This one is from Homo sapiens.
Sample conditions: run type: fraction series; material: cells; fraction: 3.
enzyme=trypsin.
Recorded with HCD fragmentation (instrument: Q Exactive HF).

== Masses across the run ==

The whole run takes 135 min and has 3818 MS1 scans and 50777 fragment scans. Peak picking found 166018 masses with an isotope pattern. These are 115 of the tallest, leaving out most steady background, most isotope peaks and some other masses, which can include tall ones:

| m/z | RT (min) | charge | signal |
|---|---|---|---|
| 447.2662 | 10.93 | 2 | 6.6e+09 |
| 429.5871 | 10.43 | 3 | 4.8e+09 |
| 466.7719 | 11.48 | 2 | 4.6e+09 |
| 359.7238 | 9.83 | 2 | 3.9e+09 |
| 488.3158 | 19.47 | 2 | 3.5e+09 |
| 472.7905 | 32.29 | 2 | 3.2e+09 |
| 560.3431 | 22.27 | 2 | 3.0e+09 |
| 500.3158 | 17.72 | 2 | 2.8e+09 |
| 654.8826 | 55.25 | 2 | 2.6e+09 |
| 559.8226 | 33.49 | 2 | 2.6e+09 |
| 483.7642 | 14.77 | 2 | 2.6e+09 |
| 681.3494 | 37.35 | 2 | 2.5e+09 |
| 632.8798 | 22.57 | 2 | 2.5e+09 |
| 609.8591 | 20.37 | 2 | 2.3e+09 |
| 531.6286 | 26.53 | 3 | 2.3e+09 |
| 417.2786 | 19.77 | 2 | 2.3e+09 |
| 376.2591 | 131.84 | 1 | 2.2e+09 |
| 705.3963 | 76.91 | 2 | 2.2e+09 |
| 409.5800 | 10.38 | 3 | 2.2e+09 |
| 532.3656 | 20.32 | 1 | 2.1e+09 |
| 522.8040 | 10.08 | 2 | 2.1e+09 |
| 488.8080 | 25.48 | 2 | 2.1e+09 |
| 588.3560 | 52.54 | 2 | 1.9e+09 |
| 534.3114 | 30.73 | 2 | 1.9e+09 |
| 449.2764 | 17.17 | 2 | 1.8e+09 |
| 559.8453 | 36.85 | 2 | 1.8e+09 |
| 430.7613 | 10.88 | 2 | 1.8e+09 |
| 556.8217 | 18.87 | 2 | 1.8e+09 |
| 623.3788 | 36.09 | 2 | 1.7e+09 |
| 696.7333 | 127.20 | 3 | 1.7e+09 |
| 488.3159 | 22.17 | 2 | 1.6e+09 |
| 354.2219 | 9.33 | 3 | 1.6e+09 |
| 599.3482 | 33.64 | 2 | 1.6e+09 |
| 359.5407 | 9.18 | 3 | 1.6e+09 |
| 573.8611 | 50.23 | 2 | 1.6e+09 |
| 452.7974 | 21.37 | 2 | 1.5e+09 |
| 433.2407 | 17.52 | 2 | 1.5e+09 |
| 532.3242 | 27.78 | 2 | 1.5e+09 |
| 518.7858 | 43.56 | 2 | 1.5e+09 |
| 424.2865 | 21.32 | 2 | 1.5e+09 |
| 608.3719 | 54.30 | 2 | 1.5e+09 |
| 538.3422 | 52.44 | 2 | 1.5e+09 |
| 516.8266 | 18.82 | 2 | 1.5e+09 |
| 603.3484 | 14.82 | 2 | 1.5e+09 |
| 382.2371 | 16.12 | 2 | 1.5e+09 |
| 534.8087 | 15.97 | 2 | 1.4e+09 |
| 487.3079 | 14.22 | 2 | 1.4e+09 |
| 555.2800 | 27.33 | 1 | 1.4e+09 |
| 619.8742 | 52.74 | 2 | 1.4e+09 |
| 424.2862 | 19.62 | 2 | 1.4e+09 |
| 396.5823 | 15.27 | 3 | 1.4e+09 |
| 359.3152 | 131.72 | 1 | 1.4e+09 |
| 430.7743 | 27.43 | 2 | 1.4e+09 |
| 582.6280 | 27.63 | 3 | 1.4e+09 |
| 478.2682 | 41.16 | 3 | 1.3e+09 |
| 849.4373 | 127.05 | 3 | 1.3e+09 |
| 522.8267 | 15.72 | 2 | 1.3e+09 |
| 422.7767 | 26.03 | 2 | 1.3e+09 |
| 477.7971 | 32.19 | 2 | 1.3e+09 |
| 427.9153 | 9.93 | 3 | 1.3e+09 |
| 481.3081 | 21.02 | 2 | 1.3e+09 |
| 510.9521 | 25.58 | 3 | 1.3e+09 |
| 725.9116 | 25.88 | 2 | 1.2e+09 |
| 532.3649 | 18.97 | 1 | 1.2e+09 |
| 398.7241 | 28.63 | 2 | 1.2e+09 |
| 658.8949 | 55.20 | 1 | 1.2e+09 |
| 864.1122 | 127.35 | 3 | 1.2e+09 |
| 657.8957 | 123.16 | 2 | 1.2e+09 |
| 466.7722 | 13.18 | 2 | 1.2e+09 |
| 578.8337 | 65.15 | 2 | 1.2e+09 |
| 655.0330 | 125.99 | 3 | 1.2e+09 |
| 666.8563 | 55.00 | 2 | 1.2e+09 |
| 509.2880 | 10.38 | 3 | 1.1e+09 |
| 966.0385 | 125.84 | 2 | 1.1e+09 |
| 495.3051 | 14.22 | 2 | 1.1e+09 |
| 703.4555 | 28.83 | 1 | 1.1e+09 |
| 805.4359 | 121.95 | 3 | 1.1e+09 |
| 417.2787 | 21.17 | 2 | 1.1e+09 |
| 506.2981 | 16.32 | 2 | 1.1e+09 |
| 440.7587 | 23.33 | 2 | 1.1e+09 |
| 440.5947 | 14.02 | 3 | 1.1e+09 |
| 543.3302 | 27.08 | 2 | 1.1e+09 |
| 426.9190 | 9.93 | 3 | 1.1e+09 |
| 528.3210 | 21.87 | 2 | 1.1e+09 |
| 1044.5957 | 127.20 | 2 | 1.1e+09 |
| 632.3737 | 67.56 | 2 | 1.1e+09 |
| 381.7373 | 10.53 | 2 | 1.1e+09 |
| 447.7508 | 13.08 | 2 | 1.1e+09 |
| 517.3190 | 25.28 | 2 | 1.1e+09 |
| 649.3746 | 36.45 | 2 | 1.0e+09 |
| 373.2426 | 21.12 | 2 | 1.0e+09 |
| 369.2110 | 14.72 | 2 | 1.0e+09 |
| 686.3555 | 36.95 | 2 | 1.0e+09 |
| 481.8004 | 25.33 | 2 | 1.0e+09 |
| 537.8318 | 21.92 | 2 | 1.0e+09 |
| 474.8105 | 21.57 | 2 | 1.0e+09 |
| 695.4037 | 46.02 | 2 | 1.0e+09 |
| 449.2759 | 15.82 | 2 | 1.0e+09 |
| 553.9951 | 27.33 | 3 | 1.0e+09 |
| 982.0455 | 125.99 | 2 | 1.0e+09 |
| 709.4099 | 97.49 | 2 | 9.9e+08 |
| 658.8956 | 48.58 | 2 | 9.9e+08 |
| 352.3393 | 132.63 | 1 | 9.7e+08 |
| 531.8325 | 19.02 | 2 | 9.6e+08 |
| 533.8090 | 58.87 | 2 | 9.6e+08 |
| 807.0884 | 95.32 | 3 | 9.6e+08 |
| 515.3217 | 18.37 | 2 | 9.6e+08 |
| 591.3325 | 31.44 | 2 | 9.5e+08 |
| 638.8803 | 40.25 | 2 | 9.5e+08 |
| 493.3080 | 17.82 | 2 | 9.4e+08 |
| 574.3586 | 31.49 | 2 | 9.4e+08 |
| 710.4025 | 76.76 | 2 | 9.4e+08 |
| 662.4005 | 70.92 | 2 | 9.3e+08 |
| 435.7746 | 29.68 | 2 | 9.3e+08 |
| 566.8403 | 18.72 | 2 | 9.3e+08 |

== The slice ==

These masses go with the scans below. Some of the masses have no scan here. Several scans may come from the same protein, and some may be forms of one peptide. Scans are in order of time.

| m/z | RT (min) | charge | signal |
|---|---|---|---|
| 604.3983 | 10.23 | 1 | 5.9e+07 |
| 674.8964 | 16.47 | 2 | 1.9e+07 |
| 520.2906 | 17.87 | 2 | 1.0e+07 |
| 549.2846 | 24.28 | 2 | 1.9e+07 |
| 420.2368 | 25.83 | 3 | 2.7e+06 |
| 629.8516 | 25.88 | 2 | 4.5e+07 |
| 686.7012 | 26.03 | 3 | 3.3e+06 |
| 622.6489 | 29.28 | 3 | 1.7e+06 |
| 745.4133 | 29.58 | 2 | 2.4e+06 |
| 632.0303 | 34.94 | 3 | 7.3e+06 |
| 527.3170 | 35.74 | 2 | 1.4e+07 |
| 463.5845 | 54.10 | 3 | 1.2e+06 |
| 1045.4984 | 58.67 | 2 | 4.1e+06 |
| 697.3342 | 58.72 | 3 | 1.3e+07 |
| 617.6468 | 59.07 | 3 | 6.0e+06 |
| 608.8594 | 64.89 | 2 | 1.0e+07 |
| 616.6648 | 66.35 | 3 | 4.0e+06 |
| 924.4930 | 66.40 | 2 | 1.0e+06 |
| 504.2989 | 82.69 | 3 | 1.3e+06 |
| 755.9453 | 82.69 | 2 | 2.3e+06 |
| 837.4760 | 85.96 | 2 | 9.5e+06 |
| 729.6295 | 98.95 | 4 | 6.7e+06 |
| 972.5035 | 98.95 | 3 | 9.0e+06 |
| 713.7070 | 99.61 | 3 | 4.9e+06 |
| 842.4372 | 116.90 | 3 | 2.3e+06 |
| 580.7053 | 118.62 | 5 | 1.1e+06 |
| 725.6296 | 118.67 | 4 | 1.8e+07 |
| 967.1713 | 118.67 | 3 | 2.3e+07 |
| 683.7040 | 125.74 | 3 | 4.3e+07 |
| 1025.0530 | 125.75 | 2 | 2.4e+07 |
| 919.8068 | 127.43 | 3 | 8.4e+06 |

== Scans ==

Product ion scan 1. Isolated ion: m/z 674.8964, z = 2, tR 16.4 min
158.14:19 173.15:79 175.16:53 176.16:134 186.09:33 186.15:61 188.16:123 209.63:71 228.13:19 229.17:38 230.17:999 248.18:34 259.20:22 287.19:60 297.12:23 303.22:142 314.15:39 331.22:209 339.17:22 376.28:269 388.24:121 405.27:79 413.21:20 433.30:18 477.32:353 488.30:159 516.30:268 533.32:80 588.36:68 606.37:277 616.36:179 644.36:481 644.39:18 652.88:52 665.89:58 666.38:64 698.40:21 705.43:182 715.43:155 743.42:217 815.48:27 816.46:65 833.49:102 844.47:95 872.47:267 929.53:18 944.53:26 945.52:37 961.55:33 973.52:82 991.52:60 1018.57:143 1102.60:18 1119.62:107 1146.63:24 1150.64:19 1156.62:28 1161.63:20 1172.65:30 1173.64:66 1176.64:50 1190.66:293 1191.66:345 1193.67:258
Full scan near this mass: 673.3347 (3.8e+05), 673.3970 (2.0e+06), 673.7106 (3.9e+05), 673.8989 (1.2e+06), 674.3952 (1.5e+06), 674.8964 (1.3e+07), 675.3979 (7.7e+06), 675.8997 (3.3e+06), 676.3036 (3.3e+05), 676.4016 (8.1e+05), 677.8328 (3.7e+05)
Peak identities: 186.09 (int GQ), 228.13 (int QV), 230.17 (intact tag), 303.22 (a1), 314.15 (int GQQ), 331.22 (b1), 376.28 (y1), 388.24 (b2), 413.21 (int GQQV), 477.32 (y2), 488.30 (a3), 516.30 (b3), 588.36 (y3-H2O), 606.37 (y3), 616.36 (a4), 644.36 (b4), 665.89 (precursor-H2O++), 666.38 (precursor-NH3++), 705.43 (y4), 715.43 (a5), 743.42 (b5), 815.48 (y5-H2O), 816.46 (y5-NH3), 833.49 (y5), 844.47 (a6), 872.47 (b6), 944.53 (y6-NH3), 945.52 (a7), 961.55 (y6), 973.52 (b7), 1018.57 (y7)
Candidate: (+229.16)-TGQQVETK(+229.16)
Confidence: 0.99
Also possible: -

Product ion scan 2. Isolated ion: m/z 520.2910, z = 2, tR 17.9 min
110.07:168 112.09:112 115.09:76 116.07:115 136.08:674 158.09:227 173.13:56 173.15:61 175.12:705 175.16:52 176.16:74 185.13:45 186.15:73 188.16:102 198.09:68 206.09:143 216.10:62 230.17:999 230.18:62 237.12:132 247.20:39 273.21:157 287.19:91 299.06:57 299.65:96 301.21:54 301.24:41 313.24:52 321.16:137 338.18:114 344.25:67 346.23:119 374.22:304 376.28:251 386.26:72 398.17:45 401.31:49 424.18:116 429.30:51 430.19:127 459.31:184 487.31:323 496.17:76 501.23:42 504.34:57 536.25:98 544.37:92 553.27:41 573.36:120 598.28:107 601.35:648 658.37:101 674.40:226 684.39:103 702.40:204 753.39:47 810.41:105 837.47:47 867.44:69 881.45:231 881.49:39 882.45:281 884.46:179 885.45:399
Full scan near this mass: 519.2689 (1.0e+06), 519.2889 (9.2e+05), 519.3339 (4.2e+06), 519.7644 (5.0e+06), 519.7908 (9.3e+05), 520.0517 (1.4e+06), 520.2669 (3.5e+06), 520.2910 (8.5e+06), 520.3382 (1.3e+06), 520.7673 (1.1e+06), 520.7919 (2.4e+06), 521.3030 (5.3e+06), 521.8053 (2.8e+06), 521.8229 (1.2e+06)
Peak identities: 112.09 (Imm-R-NH3), 136.08 (Imm-Y), 158.09 (y1-NH3), 175.12 (y1), 198.09 (int NT-H2O), 216.10 (int NT), 230.17 (intact tag), 287.19 (b1), 321.16 (y2-NH3), 338.18 (y2), 346.23 (a2), 374.22 (b2), 459.31 (a3), 487.31 (b3), 536.25 (y4-NH3), 553.27 (y4), 573.36 (a4), 601.35 (b4), 674.40 (a5), 684.39 (b5-H2O), 702.40 (b5), 753.39 (y6)
Candidate: (+229.16)-GSLNTYR
Confidence: 0.99
Also possible: -

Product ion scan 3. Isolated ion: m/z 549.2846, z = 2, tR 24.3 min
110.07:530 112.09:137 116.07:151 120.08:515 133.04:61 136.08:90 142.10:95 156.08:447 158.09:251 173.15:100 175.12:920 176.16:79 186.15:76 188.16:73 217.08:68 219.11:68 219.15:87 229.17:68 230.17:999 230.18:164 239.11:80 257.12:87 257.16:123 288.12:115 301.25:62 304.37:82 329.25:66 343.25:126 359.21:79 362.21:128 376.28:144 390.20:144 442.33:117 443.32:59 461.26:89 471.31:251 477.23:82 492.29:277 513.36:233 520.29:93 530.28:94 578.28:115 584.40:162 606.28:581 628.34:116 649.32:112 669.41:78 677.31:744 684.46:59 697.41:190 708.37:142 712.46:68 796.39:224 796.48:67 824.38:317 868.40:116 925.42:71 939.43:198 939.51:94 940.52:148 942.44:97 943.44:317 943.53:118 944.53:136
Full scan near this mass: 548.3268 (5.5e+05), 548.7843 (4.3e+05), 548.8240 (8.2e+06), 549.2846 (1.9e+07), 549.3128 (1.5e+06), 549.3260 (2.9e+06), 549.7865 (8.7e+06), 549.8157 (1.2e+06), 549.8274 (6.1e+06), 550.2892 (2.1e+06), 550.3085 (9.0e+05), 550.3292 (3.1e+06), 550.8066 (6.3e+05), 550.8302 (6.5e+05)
Peak identities: 112.09 (Imm-R-NH3), 120.08 (Imm-F), 133.04 (Imm-C(cam)), 158.09 (y1-NH3), 175.12 (y1), 230.17 (intact tag), 257.16 (y2-NH3), 288.12 (int SEA), 362.21 (a1), 390.20 (b1), 477.23 (b2), 492.29 (y4), 578.28 (a3), 606.28 (b3), 649.32 (a4), 677.31 (b4), 708.37 (y6), 796.39 (a5), 824.38 (b5)
Candidate: (+229.16)-C(+57.02)SEAFVR
Confidence: 0.99
Also possible: -

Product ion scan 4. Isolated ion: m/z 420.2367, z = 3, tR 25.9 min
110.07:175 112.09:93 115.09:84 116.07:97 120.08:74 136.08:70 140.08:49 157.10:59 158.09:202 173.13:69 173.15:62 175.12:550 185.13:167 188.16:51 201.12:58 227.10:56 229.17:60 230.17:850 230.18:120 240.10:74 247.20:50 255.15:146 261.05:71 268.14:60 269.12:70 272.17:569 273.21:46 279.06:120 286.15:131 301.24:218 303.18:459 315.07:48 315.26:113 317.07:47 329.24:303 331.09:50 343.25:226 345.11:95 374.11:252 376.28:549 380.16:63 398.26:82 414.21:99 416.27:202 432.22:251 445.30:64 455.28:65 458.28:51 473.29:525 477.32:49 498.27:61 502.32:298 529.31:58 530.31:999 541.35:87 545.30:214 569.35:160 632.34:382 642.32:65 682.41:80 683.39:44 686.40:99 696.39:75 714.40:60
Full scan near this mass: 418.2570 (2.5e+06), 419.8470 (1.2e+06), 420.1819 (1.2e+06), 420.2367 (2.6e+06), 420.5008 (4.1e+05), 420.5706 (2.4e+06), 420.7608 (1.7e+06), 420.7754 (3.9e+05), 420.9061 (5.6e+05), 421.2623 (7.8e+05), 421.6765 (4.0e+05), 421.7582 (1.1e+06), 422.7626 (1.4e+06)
Peak identities: 112.09 (Imm-R-NH3), 158.09 (y1-NH3), 173.13 (int SL-CO), 175.12 (y1), 201.12 (int SL), 230.17 (intact tag), 286.15 (y2-NH3), 301.24 (a1), 303.18 (y2), 329.24 (b1), 398.26 (b2-H2O), 414.21 (y3-H2O), 416.27 (b2), 432.22 (y3), 445.30 (a3), 455.28 (b3-H2O), 473.29 (b3), 502.32 (a4), 530.31 (b4), 545.30 (y4), 632.34 (y5), 686.40 (a6), 696.39 (b6-H2O), 714.40 (b6)
Candidate: (+229.16)-VSGGPSLEQR
Confidence: 0.99
Also possible: -

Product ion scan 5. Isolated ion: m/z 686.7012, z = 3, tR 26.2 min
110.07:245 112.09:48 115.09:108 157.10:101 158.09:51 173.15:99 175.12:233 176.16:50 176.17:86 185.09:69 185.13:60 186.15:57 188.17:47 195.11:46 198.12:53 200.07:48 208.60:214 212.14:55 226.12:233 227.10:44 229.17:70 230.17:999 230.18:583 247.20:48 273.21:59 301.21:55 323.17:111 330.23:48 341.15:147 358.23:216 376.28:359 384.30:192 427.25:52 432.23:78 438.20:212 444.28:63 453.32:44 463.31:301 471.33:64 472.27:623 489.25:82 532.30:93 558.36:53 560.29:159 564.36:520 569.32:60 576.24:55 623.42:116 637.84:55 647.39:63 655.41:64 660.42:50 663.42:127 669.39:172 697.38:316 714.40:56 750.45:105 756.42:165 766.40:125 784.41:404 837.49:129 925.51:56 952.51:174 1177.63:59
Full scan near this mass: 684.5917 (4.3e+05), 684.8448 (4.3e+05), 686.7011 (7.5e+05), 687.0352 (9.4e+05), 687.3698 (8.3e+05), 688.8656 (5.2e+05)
Peak identities: 230.17 (intact tag), 323.17 (int PPQ), 330.23 (a1), 341.15 (int PQD), 358.23 (b1), 376.28 (y1), 438.20 (int PPQD), 444.28 (a2), 463.31 (y2), 472.27 (b2), 564.36 (y3), 569.32 (b3), 637.84 (y10++), 663.42 (y4), 669.39 (a4), 697.38 (b4), 750.45 (y5), 756.42 (a5), 766.40 (b5-H2O), 784.41 (b5), 837.49 (y6), 952.51 (y7), 1177.63 (y9)
Candidate: (+229.16)-QNPQSPPQDSSVTSK(+229.16)
Confidence: 0.99
Also possible: -

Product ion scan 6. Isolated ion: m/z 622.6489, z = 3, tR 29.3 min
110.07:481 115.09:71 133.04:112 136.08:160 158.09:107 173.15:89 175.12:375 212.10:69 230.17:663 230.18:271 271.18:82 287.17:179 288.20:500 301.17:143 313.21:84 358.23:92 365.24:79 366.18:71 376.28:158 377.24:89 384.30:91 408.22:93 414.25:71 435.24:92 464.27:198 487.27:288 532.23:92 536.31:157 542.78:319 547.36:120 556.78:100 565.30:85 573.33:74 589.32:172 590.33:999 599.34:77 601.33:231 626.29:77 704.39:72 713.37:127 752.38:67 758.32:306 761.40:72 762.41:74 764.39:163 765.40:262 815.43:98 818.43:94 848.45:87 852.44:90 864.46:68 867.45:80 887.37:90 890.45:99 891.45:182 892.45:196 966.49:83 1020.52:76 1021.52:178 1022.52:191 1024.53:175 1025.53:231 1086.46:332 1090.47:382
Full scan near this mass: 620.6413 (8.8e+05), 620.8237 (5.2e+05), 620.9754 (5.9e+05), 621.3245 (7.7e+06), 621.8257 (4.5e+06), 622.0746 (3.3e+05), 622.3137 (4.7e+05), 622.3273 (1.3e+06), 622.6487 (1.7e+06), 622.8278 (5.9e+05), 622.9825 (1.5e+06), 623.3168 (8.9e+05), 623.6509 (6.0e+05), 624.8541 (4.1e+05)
Peak identities: 110.07 (Imm-H), 133.04 (Imm-C(cam)), 230.17 (intact tag), 301.17 (b3++), 376.28 (y1), 377.24 (b1), 408.22 (b5++), 464.27 (b2), 536.31 (y2), 573.33 (a3), 601.33 (b3), 752.38 (y4), 815.43 (b5)
Candidate: (+229.16)-FSHVDSPNSEC(+57.02)K(+229.16) with an M+1 precursor
Confidence: 0.85
Also possible: -

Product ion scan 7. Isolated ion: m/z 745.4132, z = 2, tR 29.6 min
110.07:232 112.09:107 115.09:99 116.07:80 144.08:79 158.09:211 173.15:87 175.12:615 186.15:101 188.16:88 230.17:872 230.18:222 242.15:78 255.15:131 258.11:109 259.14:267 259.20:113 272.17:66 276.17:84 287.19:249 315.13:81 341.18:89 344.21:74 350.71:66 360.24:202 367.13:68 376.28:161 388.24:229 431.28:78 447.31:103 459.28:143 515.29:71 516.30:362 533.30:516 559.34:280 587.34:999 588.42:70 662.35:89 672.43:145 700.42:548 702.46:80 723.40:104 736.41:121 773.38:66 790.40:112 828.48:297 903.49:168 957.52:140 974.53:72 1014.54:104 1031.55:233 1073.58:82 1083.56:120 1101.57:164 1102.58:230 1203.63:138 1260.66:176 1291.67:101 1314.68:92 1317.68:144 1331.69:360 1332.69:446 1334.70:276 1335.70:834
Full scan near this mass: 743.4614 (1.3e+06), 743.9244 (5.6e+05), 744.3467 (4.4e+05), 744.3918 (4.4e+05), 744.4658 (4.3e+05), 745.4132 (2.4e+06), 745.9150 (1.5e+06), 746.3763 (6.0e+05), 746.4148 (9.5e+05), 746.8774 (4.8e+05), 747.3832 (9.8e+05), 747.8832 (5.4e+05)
Peak identities: 112.09 (Imm-R-NH3), 158.09 (y1-NH3), 175.12 (y1), 230.17 (intact tag), 242.15 (int IQ), 258.11 (int QE), 259.14 (y2-NH3), 259.20 (a1), 276.17 (y2), 287.19 (b1), 315.13 (int QEG), 360.24 (a2), 388.24 (b2), 431.28 (a3), 459.28 (b3), 515.29 (y5-H2O), 516.30 (b4), 533.30 (y5), 559.34 (a5), 587.34 (b5), 662.35 (y6), 672.43 (a6), 700.42 (b6), 736.41 (precursor-H2O++), 773.38 (y7-NH3), 790.40 (y7), 828.48 (b7), 903.49 (y8), 957.52 (b8), 974.53 (y9), 1014.54 (b9), 1031.55 (y10), 1073.58 (a10), 1083.56 (b10-H2O), 1101.57 (b10), 1102.58 (y11), 1203.63 (y12)
Candidate: (+229.16)-GTAGAIQEGSITR
Confidence: 0.99
Also possible: -

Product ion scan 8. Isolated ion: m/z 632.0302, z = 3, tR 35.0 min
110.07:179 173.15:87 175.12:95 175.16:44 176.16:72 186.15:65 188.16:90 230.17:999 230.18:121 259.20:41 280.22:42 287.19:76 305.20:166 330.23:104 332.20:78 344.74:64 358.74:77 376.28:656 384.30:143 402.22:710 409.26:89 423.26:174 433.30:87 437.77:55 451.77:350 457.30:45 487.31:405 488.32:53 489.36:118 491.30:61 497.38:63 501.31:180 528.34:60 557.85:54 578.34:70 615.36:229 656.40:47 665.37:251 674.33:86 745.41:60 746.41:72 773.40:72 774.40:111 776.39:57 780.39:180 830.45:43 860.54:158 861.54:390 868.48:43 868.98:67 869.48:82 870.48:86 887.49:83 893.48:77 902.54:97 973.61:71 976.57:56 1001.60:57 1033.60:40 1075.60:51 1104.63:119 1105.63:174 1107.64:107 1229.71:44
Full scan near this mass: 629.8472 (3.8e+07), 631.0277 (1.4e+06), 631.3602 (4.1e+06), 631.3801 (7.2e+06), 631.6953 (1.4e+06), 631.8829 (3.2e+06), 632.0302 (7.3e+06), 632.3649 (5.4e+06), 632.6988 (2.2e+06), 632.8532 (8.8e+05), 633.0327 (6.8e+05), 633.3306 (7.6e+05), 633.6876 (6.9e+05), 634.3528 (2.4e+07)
Peak identities: 230.17 (intact tag), 358.74 (b2++), 376.28 (y1), 423.26 (b3++), 451.77 (b4++), 491.30 (y2), 501.31 (b5++), 557.85 (b6++), 578.34 (y3), 615.36 (b7++), 665.37 (y4), 780.39 (y5), 893.48 (y6), 902.54 (b4), 973.61 (a5), 1001.60 (b5), 1229.71 (b7)
Candidate: (+229.16)-K(+229.16)EEGVIDSSDK(+229.16)
Confidence: 0.99
Also possible: -

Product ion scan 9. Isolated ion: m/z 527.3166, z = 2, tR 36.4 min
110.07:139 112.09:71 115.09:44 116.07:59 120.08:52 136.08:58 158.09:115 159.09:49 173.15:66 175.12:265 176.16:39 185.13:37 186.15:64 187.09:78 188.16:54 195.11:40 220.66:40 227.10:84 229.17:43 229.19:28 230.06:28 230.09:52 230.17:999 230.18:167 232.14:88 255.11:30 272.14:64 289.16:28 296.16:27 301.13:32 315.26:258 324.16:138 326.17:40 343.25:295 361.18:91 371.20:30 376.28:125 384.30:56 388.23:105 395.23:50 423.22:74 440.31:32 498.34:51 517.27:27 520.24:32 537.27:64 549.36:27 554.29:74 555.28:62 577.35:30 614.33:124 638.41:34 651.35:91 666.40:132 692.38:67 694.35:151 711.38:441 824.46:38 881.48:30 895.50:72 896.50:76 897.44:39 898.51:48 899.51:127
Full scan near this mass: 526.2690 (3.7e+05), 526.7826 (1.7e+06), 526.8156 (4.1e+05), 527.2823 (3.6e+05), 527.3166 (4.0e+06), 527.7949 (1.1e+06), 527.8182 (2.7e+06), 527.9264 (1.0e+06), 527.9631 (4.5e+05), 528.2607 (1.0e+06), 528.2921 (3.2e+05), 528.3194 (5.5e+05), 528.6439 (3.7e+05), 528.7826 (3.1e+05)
Peak identities: 112.09 (Imm-R-NH3), 158.09 (y1-NH3), 175.12 (y1), 230.17 (intact tag), 272.14 (y2-NH3), 289.16 (y2), 315.26 (a1), 324.16 (int PPE), 326.17 (int PEV), 343.25 (b1), 371.20 (y3-NH3), 388.23 (y3), 423.22 (int PPEV), 440.31 (b2), 517.27 (y4), 537.27 (int PPEVN), 614.33 (y5), 638.41 (a4), 666.40 (b4), 694.35 (y6-NH3), 711.38 (y6)
Candidate: (+229.16)-LPPEVNR
Confidence: 0.99
Also possible: -

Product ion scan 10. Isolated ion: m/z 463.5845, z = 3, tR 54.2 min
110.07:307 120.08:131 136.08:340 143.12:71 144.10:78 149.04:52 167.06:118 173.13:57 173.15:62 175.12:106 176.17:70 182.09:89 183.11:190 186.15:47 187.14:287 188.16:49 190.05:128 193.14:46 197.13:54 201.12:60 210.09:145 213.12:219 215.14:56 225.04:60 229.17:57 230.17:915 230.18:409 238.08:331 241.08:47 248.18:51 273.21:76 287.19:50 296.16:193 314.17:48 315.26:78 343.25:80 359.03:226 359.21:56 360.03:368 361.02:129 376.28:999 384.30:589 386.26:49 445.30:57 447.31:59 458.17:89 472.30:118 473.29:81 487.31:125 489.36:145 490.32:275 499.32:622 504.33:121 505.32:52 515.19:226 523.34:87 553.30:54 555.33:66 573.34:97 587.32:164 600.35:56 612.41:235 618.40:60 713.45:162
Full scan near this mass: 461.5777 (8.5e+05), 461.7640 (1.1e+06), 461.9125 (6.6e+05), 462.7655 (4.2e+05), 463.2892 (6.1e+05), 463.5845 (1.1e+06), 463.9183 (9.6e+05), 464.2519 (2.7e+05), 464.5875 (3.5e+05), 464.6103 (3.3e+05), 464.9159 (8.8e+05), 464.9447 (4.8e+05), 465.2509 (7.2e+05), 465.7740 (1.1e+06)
Peak identities: nothing assigned
Candidate: none found

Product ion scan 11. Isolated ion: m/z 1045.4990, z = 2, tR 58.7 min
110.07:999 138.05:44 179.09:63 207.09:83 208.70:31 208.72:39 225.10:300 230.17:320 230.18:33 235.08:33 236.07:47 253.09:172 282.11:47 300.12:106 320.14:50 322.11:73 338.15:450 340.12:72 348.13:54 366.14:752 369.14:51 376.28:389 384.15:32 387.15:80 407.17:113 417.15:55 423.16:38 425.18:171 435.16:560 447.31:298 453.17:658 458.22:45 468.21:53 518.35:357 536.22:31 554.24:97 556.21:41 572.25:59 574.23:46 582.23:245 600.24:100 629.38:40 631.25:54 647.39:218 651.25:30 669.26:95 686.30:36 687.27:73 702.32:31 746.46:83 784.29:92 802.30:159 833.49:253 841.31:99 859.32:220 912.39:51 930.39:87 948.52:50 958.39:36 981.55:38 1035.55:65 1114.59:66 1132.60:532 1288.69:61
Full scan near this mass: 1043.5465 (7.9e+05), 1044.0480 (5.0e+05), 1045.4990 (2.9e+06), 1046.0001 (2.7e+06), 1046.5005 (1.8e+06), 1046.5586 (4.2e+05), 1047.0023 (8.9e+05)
Peak identities: 110.07 (Imm-H), 207.09 (int HS-H2O), 225.10 (int HS), 230.17 (intact tag), 253.09 (int DH), 282.11 (int PSD-H2O), 300.12 (int PSD), 322.11 (int DHS-H2O), 338.15 (a3), 340.12 (int DHS), 348.13 (b3-H2O), 366.14 (b3), 376.28 (y1), 387.15 (int PSDS), 425.18 (a4), 435.16 (b4-H2O), 447.31 (y2), 453.17 (b4), 518.35 (y3), 572.25 (a5), 582.23 (b5-H2O), 600.24 (b5), 629.38 (y4-H2O), 647.39 (y4), 669.26 (b6-H2O), 687.27 (b6), 746.46 (y5), 784.29 (b7-H2O), 802.30 (b7), 833.49 (y6), 841.31 (b8-H2O), 859.32 (b8), 930.39 (a9), 948.52 (y7), 958.39 (b9), 1035.55 (y8), 1114.59 (y9-H2O), 1132.60 (y9), 1288.69 (y11)
Candidate: (+42.01)-ADHSFSDGVPSDSVEAAK(+229.16)
Confidence: 0.99
Also possible: -

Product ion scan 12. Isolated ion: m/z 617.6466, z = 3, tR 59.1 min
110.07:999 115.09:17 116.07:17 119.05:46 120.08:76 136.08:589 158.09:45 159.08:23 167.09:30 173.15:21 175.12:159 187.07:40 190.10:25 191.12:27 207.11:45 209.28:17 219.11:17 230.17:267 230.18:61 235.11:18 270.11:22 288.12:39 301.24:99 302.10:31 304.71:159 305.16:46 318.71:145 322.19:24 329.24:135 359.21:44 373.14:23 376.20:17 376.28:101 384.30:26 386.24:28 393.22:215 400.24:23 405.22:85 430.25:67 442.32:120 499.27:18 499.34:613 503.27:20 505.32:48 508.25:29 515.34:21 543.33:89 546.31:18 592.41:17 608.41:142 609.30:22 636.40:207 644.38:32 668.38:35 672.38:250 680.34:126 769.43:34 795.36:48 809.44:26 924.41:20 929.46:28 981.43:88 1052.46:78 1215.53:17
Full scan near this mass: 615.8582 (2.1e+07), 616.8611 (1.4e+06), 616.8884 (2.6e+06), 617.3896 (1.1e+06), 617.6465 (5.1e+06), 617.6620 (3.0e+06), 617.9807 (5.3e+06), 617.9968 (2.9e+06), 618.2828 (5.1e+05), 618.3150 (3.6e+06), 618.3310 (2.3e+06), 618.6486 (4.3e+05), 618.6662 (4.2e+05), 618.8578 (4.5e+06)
Peak identities: 110.07 (Imm-H), 120.08 (Imm-F), 136.08 (Imm-Y), 158.09 (y1-NH3), 159.08 (int GE-CO), 175.12 (y1), 187.07 (int GE), 191.12 (int AF-CO), 207.11 (int YA-CO), 219.11 (int AF), 230.17 (intact tag), 235.11 (int YA), 270.11 (int DAT-H2O), 288.12 (int DAT), 301.24 (a1), 302.10 (int GED), 305.16 (y2-NH3), 318.71 (b4++), 322.19 (y2), 329.24 (b1), 373.14 (int AGED), 376.20 (y3-NH3), 393.22 (y3), 400.24 (b5++), 442.32 (b2), 499.34 (b3), 508.25 (y4), 608.41 (a4), 609.30 (y5), 636.40 (b4), 680.34 (y6), 795.36 (y7), 924.41 (y8), 981.43 (y9), 1052.46 (y10), 1215.53 (y11)
Candidate: (+229.16)-VIGHYAGEDATDAFR
Confidence: 0.99
Also possible: -
Likely interfering peptide: (+229.16)-EALEHLC(+57.02)TYEK(+229.16), charge 3, m/z 617.66; its peaks: 376.28 (y1), 430.25 (b2), 505.32 (y2), 543.33 (b3), 668.38 (y3), 672.38 (b4), 769.43 (y4), 809.44 (b5), 929.46 (y5)

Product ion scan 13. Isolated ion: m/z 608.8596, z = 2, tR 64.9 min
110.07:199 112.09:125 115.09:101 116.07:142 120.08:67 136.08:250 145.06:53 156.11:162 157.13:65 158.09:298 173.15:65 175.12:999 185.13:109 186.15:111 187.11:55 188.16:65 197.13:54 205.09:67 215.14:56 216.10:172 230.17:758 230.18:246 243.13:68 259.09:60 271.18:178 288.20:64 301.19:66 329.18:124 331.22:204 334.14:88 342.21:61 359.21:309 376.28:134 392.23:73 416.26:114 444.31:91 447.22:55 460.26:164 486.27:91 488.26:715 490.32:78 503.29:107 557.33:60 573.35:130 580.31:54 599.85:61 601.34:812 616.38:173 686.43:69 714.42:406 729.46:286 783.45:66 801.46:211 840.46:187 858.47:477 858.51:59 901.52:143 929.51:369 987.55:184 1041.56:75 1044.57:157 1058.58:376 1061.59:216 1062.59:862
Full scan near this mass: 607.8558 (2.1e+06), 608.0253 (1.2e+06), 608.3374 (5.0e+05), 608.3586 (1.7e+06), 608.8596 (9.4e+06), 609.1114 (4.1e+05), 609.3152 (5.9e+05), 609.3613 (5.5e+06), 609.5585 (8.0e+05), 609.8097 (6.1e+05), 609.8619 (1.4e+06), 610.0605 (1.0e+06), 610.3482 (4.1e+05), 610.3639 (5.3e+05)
Peak identities: 112.09 (Imm-R-NH3), 145.06 (int SG), 157.13 (int AL-CO), 158.09 (y1-NH3), 175.12 (y1), 185.13 (int AL), 215.14 (int EI-CO), 216.10 (int SGA), 230.17 (intact tag), 243.13 (int EI), 271.18 (y2-NH3), 288.20 (y2), 329.18 (int LSGA), 331.22 (a1), 342.21 (y3-NH3), 359.21 (b1), 416.26 (y4), 460.26 (a2), 486.27 (y5-NH3), 488.26 (b2), 503.29 (y5), 573.35 (a3), 599.85 (precursor-H2O++), 601.34 (b3), 616.38 (y6), 686.43 (a4), 714.42 (b4), 729.46 (y7), 783.45 (b5-H2O), 801.46 (b5), 840.46 (b6-H2O), 858.47 (b6), 901.52 (a7), 929.51 (b7)
Candidate: (+229.16)-EEILSGALR
Confidence: 0.95
Also possible: -

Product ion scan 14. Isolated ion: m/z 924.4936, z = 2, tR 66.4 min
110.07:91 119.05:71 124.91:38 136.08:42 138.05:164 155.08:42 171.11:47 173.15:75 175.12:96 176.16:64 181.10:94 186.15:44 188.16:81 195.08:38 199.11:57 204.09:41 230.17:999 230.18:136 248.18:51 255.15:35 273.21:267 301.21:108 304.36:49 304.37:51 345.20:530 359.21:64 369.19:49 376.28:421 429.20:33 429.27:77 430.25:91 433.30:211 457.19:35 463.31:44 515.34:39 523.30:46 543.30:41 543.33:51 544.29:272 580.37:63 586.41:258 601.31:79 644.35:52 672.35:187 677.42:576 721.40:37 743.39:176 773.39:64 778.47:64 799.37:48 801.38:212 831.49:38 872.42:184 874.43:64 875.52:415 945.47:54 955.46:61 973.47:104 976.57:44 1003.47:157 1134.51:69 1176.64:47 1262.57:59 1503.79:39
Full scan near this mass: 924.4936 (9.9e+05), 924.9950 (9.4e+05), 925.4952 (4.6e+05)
Peak identities: 171.11 (int PT-CO), 181.10 (int PT-H2O), 199.11 (int PT), 230.17 (intact tag), 345.20 (b1), 376.28 (y1), 433.30 (y2), 457.19 (int PTEE), 543.30 (b3), 580.37 (y3), 644.35 (y10-H2O++), 672.35 (b4), 677.42 (y4), 743.39 (y12-H2O++), 773.39 (a5), 778.47 (y5), 801.38 (b5), 872.42 (b6), 875.52 (y6), 945.47 (a7), 955.46 (b7-H2O), 973.47 (b7), 976.57 (y7), 1176.64 (y9), 1503.79 (y12)
Candidate: (+229.16)-DPTEEATPTPFGK(+229.16)
Confidence: 0.99
Also possible: -

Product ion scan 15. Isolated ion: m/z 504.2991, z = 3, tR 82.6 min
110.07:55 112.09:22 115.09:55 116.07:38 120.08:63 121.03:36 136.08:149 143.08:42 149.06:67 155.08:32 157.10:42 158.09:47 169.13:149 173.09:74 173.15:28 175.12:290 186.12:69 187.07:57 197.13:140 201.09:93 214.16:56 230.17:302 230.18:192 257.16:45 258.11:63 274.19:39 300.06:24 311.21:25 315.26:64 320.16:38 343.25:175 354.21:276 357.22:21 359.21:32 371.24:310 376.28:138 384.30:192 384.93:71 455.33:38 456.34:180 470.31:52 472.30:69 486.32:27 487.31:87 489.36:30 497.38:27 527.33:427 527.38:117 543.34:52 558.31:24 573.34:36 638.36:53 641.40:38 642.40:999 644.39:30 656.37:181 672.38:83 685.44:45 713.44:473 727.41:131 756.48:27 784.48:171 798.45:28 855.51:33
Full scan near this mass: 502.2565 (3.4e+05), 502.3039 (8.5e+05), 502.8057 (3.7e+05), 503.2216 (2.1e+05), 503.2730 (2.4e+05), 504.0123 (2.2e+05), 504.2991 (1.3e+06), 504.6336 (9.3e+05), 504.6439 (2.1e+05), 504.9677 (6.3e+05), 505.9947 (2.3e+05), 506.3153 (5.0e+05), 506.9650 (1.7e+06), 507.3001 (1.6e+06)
Peak identities: 112.09 (Imm-R-NH3), 115.09 (int AA-CO), 143.08 (int AA), 157.10 (int GV), 158.09 (y1-NH3), 169.13 (int VP-CO), 173.09 (int AE-CO), 175.12 (y1), 186.12 (y3++), 187.07 (int AD), 197.13 (int VP), 201.09 (int AE), 230.17 (intact tag), 257.16 (y2-NH3), 258.11 (int ADA), 274.19 (y2), 315.26 (a1), 343.25 (b1), 354.21 (y3-NH3), 371.24 (y3), 456.34 (b2), 470.31 (y4), 527.33 (y5), 527.38 (b3), 638.36 (y6-H2O), 642.40 (b4), 656.37 (y6), 685.44 (a5), 713.44 (b5), 727.41 (y7), 756.48 (a6), 784.48 (b6), 798.45 (y8), 855.51 (b7)
Candidate: (+229.16)-ILADAAAEGVPVR
Confidence: 0.99
Also possible: -

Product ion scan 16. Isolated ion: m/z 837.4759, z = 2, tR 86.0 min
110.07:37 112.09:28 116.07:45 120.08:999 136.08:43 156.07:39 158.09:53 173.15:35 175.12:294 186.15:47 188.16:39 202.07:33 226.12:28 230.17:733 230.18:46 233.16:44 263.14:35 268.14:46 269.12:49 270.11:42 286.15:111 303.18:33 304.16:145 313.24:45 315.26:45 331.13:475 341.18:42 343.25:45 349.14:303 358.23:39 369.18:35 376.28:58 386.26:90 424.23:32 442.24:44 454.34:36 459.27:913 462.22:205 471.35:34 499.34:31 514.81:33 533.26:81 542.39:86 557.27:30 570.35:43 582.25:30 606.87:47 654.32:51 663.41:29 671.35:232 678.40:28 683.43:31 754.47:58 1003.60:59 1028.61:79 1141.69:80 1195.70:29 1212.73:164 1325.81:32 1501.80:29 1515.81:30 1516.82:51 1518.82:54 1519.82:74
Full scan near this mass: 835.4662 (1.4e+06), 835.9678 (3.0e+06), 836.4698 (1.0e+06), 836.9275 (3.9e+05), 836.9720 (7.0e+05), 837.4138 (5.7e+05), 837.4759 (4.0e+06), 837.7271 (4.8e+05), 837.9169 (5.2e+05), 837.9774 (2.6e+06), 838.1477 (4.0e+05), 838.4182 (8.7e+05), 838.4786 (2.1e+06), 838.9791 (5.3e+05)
Peak identities: nothing assigned
Candidate: unidentified

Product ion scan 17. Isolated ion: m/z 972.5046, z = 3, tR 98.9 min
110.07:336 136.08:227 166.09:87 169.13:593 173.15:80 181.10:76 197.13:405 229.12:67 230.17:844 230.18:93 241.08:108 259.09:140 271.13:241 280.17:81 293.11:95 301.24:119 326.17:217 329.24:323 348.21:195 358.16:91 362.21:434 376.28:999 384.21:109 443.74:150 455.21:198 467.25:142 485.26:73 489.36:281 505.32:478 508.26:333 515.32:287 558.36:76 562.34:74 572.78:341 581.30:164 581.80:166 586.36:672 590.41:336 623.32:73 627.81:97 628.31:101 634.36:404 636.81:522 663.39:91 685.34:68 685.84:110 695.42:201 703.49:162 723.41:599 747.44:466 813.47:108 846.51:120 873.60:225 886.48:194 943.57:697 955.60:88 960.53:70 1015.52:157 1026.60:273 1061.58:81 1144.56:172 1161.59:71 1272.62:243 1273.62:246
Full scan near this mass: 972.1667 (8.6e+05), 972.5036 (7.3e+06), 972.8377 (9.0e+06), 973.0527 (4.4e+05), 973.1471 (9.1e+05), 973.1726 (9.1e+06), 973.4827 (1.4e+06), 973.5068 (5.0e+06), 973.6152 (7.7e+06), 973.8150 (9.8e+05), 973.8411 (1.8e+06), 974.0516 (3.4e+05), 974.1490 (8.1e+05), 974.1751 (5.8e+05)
Peak identities: 110.07 (Imm-H), 136.08 (Imm-Y), 169.13 (int PV-CO), 197.13 (int PV), 229.12 (int VE), 230.17 (intact tag), 241.08 (int EE-H2O), 259.09 (int EE), 293.11 (int YE), 301.24 (a1), 326.17 (int PVE), 329.24 (b1), 358.16 (int VEE), 362.21 (b4++), 376.28 (y1), 443.74 (b5++), 455.21 (int PVEE), 505.32 (y2), 508.26 (b6++), 515.32 (b2), 558.36 (a3), 572.78 (b7++), 586.36 (b3), 627.81 (b8-H2O++), 628.31 (b8-H2O++ 13C), 634.36 (y3), 636.81 (b8++), 685.34 (b9++), 685.84 (b9++ 13C), 695.42 (a4), 723.41 (b4), 747.44 (y4), 846.51 (y5), 886.48 (b5), 943.57 (y6), 1015.52 (b6), 1026.60 (y7-CH4SO), 1144.56 (b7), 1272.62 (b8), 1273.62 (b8 13C)
Candidate: (+229.16)-VWAHYEEQPVEEVM(+15.99)PVLEEK(+229.16)
Confidence: 0.99
Also possible: -
Likely interfering peptide: (+229.16)-VIQNEFTVGEEC(+57.02)ELETM(+15.99)TGEK(+229.16), charge 3, m/z 973.15; its peaks: 562.34 (y3), 663.39 (y4), 813.47 (b5), 960.53 (b6), 1061.58 (b7)

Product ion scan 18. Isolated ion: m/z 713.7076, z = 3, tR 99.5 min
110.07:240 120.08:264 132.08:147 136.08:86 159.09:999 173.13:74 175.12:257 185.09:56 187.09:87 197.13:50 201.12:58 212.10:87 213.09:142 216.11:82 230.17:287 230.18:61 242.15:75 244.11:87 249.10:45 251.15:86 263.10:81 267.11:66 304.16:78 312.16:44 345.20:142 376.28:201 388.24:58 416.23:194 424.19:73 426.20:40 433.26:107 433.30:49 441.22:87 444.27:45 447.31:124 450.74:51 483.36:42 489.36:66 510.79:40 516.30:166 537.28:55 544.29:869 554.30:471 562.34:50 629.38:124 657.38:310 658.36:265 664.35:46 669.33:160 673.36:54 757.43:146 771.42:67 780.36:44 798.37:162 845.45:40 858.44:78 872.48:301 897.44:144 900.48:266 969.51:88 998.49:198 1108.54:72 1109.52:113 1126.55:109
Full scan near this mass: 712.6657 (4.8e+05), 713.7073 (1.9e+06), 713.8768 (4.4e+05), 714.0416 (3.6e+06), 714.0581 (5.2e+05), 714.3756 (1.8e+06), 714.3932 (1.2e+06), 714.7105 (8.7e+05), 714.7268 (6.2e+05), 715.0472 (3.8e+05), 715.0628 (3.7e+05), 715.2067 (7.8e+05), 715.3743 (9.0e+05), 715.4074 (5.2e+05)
Peak identities: 110.07 (Imm-H), 159.09 (Imm-W), 173.13 (int TV-CO), 175.12 (y1), 201.12 (int TV), 216.11 (int GW-CO), 230.17 (intact tag), 242.15 (int QI), 244.11 (int GW), 249.10 (int HE-H2O), 251.15 (int LH), 267.11 (int HE), 304.16 (y2), 345.20 (b1), 388.24 (a2), 416.23 (b2), 424.19 (y3-NH3), 441.22 (y3), 516.30 (a3), 537.28 (y4-NH3), 544.29 (b3), 554.30 (y4), 629.38 (a4), 657.38 (b4), 669.33 (y5), 780.36 (y6-H2O), 798.37 (y6), 872.48 (a6), 897.44 (y7), 900.48 (b6), 998.49 (y8), 1108.54 (y9-H2O), 1109.52 (y9-NH3), 1126.55 (y9)
Candidate: (+229.16)-DAQIGWIQTVEDLHER
Confidence: 0.99
Also possible: -

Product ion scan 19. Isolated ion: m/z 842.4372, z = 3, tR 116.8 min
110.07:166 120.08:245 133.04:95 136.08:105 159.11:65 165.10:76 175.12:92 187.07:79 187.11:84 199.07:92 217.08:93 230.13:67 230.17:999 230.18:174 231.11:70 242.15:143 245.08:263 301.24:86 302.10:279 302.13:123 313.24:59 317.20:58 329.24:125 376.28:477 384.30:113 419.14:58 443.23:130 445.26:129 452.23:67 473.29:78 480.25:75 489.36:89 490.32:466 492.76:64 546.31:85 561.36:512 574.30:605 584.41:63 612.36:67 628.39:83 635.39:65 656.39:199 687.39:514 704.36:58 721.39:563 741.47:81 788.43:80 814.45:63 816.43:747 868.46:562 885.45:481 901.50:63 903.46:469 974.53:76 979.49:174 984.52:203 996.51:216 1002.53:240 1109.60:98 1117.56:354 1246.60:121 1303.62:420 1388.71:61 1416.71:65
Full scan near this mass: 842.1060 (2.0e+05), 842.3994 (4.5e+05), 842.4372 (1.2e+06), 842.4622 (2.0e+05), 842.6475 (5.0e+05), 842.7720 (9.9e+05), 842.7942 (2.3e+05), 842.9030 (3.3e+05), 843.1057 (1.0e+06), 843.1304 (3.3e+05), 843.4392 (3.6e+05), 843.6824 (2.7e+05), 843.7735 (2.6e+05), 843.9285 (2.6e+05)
Peak identities: 120.08 (Imm-F), 133.04 (Imm-C(cam)), 159.11 (int SV-CO), 187.07 (int EG), 187.11 (int SV), 199.07 (int ES-H2O), 217.08 (int ES), 230.17 (intact tag), 242.15 (int LQ), 245.08 (int DE), 302.10 (int DEG), 302.13 (int SVD), 317.20 (b1), 376.28 (y1), 445.26 (b2), 473.29 (y2-NH3), 490.32 (y2), 546.31 (a3), 561.36 (y3), 574.30 (b3), 687.39 (b4), 704.36 (y4-NH3), 721.39 (y4), 788.43 (a5), 816.43 (b5), 868.46 (y5), 885.45 (b6-H2O), 903.46 (b6), 974.53 (a7), 979.49 (y6-NH3), 984.52 (b7-H2O), 996.51 (y6), 1002.53 (b7), 1109.60 (y7), 1117.56 (b8), 1246.60 (b9), 1303.62 (b10), 1388.71 (a11), 1416.71 (b11)
Candidate: (+229.16)-SQELESVDEGLLQFC(+57.02)ANK(+229.16)
Confidence: 0.99
Also possible: -

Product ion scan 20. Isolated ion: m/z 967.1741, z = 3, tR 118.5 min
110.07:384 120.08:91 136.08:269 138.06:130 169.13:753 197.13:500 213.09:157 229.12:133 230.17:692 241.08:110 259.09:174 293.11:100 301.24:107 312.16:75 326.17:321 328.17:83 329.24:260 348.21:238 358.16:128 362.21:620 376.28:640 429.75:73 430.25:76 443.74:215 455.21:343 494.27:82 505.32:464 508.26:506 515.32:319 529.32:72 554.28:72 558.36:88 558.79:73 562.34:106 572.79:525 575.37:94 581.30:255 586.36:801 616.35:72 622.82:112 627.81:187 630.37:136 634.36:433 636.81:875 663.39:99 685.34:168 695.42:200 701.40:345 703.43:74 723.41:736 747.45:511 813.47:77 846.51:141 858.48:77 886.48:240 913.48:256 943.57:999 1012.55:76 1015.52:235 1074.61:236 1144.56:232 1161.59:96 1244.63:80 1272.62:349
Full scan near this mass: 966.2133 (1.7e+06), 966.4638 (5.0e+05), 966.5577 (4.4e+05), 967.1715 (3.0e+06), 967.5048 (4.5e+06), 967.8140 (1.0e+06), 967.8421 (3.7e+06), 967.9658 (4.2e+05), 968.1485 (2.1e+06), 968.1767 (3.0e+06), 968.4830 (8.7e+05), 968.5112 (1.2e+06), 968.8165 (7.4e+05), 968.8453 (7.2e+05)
Compared with scan 17, this peptide measures about 15.99 Da lighter. Recurring here: scan 17's b8++, b9++, y1, y2, y3, y4, y5 and y6.
Peak identities: 110.07 (Imm-H), 136.08 (Imm-Y), 169.13 (int PV-CO), 197.13 (int PV), 229.12 (int VE), 230.17 (intact tag), 241.08 (int EE-H2O), 259.09 (int EE), 293.11 (int YE), 301.24 (a1), 326.17 (int PVE), 328.17 (int VMP), 329.24 (b1), 358.16 (int VEE), 362.21 (b4++), 376.28 (y1), 443.74 (b5++), 455.21 (int PVEE), 505.32 (y2), 508.26 (b6++), 515.32 (b2), 554.28 (int PVEEV), 558.36 (a3), 572.79 (b7++), 586.36 (b3), 616.35 (y3-H2O), 627.81 (b8-H2O++), 634.36 (y3), 636.81 (b8++), 685.34 (b9++), 695.42 (a4), 723.41 (b4), 747.45 (y4), 846.51 (y5), 858.48 (a5), 886.48 (b5), 943.57 (y6), 1015.52 (b6), 1074.61 (y7), 1144.56 (b7), 1244.63 (a8), 1272.62 (b8)
Candidate: (+229.16)-VWAHYEEQPVEEVMPVLEEK(+229.16)
Confidence: 0.99
Also possible: -

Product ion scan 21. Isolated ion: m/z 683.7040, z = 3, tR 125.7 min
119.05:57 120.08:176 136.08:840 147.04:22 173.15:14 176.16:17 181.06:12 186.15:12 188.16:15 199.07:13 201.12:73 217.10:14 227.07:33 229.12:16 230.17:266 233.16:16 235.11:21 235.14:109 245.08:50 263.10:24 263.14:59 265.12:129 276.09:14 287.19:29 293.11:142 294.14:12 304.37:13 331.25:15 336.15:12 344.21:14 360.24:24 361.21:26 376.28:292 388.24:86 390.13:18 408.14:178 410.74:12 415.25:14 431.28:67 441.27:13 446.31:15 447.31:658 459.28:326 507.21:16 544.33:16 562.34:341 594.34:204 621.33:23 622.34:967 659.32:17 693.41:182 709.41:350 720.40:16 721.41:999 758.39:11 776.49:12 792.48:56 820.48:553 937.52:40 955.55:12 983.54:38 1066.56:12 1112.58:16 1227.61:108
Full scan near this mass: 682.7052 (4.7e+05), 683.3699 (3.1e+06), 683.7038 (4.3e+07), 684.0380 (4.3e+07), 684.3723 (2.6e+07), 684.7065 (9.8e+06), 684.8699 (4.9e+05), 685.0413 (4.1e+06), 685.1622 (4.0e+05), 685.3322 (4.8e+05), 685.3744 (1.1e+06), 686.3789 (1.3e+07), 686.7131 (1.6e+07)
Peak identities: 120.08 (Imm-F), 136.08 (Imm-Y), 201.12 (int DI-CO), 227.07 (int ED-H2O), 229.12 (int DI), 230.17 (intact tag), 235.11 (int AY), 235.14 (int YV-CO), 245.08 (int ED), 263.10 (int FD), 263.14 (int YV), 265.12 (int YE-CO), 287.19 (b1), 293.11 (int YE), 336.15 (int TAY), 360.24 (a2), 376.28 (y1), 388.24 (b2), 390.13 (int YED-H2O), 408.14 (int YED), 431.28 (a3), 441.27 (b3-H2O), 447.31 (y2), 459.28 (b3), 507.21 (int VYED), 544.33 (y3-H2O), 562.34 (y3), 594.34 (a4), 622.34 (b4), 693.41 (a5), 709.41 (y4), 721.41 (b5), 792.48 (a6), 820.48 (b6), 937.52 (y6), 955.55 (a7), 983.54 (b7), 1066.56 (y7), 1112.58 (b8), 1227.61 (b9)
Candidate: (+229.16)-GTAYVVYEDIFDAK(+229.16)
Confidence: 0.99
Also possible: -

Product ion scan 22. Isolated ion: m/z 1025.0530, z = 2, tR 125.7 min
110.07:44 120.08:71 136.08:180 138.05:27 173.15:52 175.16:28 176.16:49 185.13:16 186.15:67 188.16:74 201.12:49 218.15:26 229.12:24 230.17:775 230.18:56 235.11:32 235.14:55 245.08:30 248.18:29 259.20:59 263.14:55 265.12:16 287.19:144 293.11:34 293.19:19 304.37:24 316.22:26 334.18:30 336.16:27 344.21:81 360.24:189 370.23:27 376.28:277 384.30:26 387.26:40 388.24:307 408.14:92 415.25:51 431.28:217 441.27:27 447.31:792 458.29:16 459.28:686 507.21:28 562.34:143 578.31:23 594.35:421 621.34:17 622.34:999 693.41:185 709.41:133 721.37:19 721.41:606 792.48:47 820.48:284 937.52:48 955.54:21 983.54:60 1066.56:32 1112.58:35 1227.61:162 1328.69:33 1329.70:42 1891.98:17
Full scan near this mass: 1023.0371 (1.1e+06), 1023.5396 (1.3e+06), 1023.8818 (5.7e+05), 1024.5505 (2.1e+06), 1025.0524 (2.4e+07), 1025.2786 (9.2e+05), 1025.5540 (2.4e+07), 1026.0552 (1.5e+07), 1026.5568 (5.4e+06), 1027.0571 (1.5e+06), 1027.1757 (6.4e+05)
The same neutral mass as scan 21, at another charge and at about the same time. The peaks in common include that scan's b8, b9, y1, y2, y3, y4, y6 and y7.
Peak identities: 120.08 (Imm-F), 136.08 (Imm-Y), 201.12 (int DI-CO), 229.12 (int DI), 230.17 (intact tag), 235.11 (int AY), 235.14 (int YV-CO), 245.08 (int ED), 259.20 (a1), 263.14 (int YV), 265.12 (int YE-CO), 287.19 (b1), 293.11 (int YE), 334.18 (int AYV), 336.16 (int TAY), 360.24 (a2), 370.23 (b2-H2O), 376.28 (y1), 388.24 (b2), 408.14 (int YED), 431.28 (a3), 441.27 (b3-H2O), 447.31 (y2), 459.28 (b3), 507.21 (int VYED), 562.34 (y3), 594.35 (a4), 622.34 (b4), 693.41 (a5), 709.41 (y4), 721.41 (b5), 792.48 (a6), 820.48 (b6), 937.52 (y6), 955.54 (a7), 983.54 (b7), 1066.56 (y7), 1112.58 (b8), 1227.61 (b9), 1328.69 (y9), 1329.70 (y9 13C)
Candidate: (+229.16)-GTAYVVYEDIFDAK(+229.16)
Confidence: 0.99
Also possible: -

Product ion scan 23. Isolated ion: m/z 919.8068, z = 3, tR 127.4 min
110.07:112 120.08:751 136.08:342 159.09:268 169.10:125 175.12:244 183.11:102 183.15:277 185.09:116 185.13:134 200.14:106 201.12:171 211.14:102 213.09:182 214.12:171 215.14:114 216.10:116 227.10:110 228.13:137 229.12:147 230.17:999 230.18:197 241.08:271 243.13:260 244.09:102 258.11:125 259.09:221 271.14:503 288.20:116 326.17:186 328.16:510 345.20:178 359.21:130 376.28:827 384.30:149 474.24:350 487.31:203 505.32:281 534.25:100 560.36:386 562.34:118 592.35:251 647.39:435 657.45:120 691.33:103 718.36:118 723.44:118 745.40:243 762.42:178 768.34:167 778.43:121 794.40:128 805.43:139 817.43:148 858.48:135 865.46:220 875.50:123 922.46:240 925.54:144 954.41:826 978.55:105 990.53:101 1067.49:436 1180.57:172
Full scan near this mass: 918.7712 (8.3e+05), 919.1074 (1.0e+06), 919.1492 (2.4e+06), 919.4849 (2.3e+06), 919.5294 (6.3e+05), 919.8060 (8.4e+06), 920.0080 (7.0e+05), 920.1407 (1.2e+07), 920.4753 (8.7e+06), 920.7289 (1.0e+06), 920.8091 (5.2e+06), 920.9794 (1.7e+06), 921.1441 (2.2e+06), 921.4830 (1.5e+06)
Peak identities: 136.08 (Imm-Y), 159.09 (Imm-W), 230.17 (intact tag), 359.21 (b1), 376.28 (y1), 487.31 (y2-H2O), 505.32 (y2), 592.35 (y3), 768.34 (b4), 778.43 (y4), 865.46 (y5), 954.41 (b6), 978.55 (y6), 1067.49 (b7), 1180.57 (b8)
Candidate: (+229.16)-EMYDADLLEEEVIISWSEK(+229.16)
Confidence: 0.99
Also possible: -

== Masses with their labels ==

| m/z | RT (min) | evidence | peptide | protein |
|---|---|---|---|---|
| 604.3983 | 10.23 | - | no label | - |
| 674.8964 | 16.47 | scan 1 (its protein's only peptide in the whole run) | (+229.16)-TGQQVETK(+229.16) | KIAA1217 (rests on one peptide) |
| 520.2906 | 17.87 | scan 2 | (+229.16)-GSLNTYR | GTF2A2 |
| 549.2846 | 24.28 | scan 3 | (+229.16)-C(+57.02)SEAFVR | CPT2 |
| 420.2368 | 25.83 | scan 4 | (+229.16)-VSGGPSLEQR | EIF3L |
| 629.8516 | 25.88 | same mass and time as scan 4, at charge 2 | (+229.16)-VSGGPSLEQR | EIF3L |
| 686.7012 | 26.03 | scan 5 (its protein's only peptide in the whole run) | (+229.16)-QNPQSPPQDSSVTSK(+229.16) | HDAC6 (rests on one peptide) |
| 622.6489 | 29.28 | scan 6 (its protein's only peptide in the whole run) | (+229.16)-FSHVDSPNSEC(+57.02)K(+229.16) with an M+1 precursor | KIAA1217 (rests on one peptide) |
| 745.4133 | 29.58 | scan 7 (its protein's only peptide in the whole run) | (+229.16)-GTAGAIQEGSITR | NCOR1 (rests on one peptide) |
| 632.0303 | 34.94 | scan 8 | (+229.16)-K(+229.16)EEGVIDSSDK(+229.16) | EIF5 |
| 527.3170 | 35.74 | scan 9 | (+229.16)-LPPEVNR | SF3B6 |
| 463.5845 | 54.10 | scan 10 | no label | - |
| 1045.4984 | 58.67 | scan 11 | (+42.01)-ADHSFSDGVPSDSVEAAK(+229.16) | NAP1L4 |
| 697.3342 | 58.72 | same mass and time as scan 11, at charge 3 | (+42.01)-ADHSFSDGVPSDSVEAAK(+229.16) | NAP1L4 |
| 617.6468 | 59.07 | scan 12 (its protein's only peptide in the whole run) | (+229.16)-VIGHYAGEDATDAFR | FADS2 (rests on one peptide) |
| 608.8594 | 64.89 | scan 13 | (+229.16)-EEILSGALR | RAB3GAP2 |
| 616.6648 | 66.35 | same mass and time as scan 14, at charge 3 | (+229.16)-DPTEEATPTPFGK(+229.16) | RAB3GAP2 |
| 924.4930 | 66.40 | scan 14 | (+229.16)-DPTEEATPTPFGK(+229.16) | RAB3GAP2 |
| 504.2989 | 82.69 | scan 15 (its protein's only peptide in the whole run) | (+229.16)-ILADAAAEGVPVR | YIF1B (rests on one peptide) |
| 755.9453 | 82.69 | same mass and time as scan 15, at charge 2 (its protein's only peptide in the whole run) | (+229.16)-ILADAAAEGVPVR | YIF1B (rests on one peptide) |
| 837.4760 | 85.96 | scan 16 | no label | - |
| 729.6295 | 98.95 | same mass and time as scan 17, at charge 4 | (+229.16)-VWAHYEEQPVEEVM(+15.99)PVLEEK(+229.16) | SND1 |
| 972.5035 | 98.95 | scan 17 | (+229.16)-VWAHYEEQPVEEVM(+15.99)PVLEEK(+229.16) | SND1 |
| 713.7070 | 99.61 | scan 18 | (+229.16)-DAQIGWIQTVEDLHER | RAB3GAP2 |
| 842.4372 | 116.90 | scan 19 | (+229.16)-SQELESVDEGLLQFC(+57.02)ANK(+229.16) | RAB3GAP2 |
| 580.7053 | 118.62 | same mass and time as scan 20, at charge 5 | (+229.16)-VWAHYEEQPVEEVMPVLEEK(+229.16) | SND1 |
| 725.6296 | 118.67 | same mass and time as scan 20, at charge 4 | (+229.16)-VWAHYEEQPVEEVMPVLEEK(+229.16) | SND1 |
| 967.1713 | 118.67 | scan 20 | (+229.16)-VWAHYEEQPVEEVMPVLEEK(+229.16) | SND1 |
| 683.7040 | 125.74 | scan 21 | (+229.16)-GTAYVVYEDIFDAK(+229.16) | SF3B6 |
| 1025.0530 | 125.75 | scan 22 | (+229.16)-GTAYVVYEDIFDAK(+229.16) | SF3B6 |
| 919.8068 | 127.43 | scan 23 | (+229.16)-EMYDADLLEEEVIISWSEK(+229.16) | EIF5 |

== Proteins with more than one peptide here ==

- Scans 1 and 6: 2 peptides of Sickle tail protein homolog (KIAA1217, Q5T5P2). These scans cover residues 1513-1520 and 1546-1557 of its 1943 residues.
- Scans 8 and 23: 2 peptides of Eukaryotic translation initiation factor 5 (EIF5, P55010). These scans cover residues 251-261 and 339-357 of its 431 residues.
- Scans 9, 21 and 22: 2 peptides of Splicing factor 3B subunit 6 (SF3B6, Q9Y3B4). These scans cover residues 13-19 and 58-71 of its 125 residues.
- Scans 13, 14, 18 and 19: 4 peptides of Rab3 GTPase-activating protein non-catalytic subunit (RAB3GAP2, Q9H2M9). These scans cover residues 27-35, 427-442, 622-639 and 1236-1248 of its 1393 residues.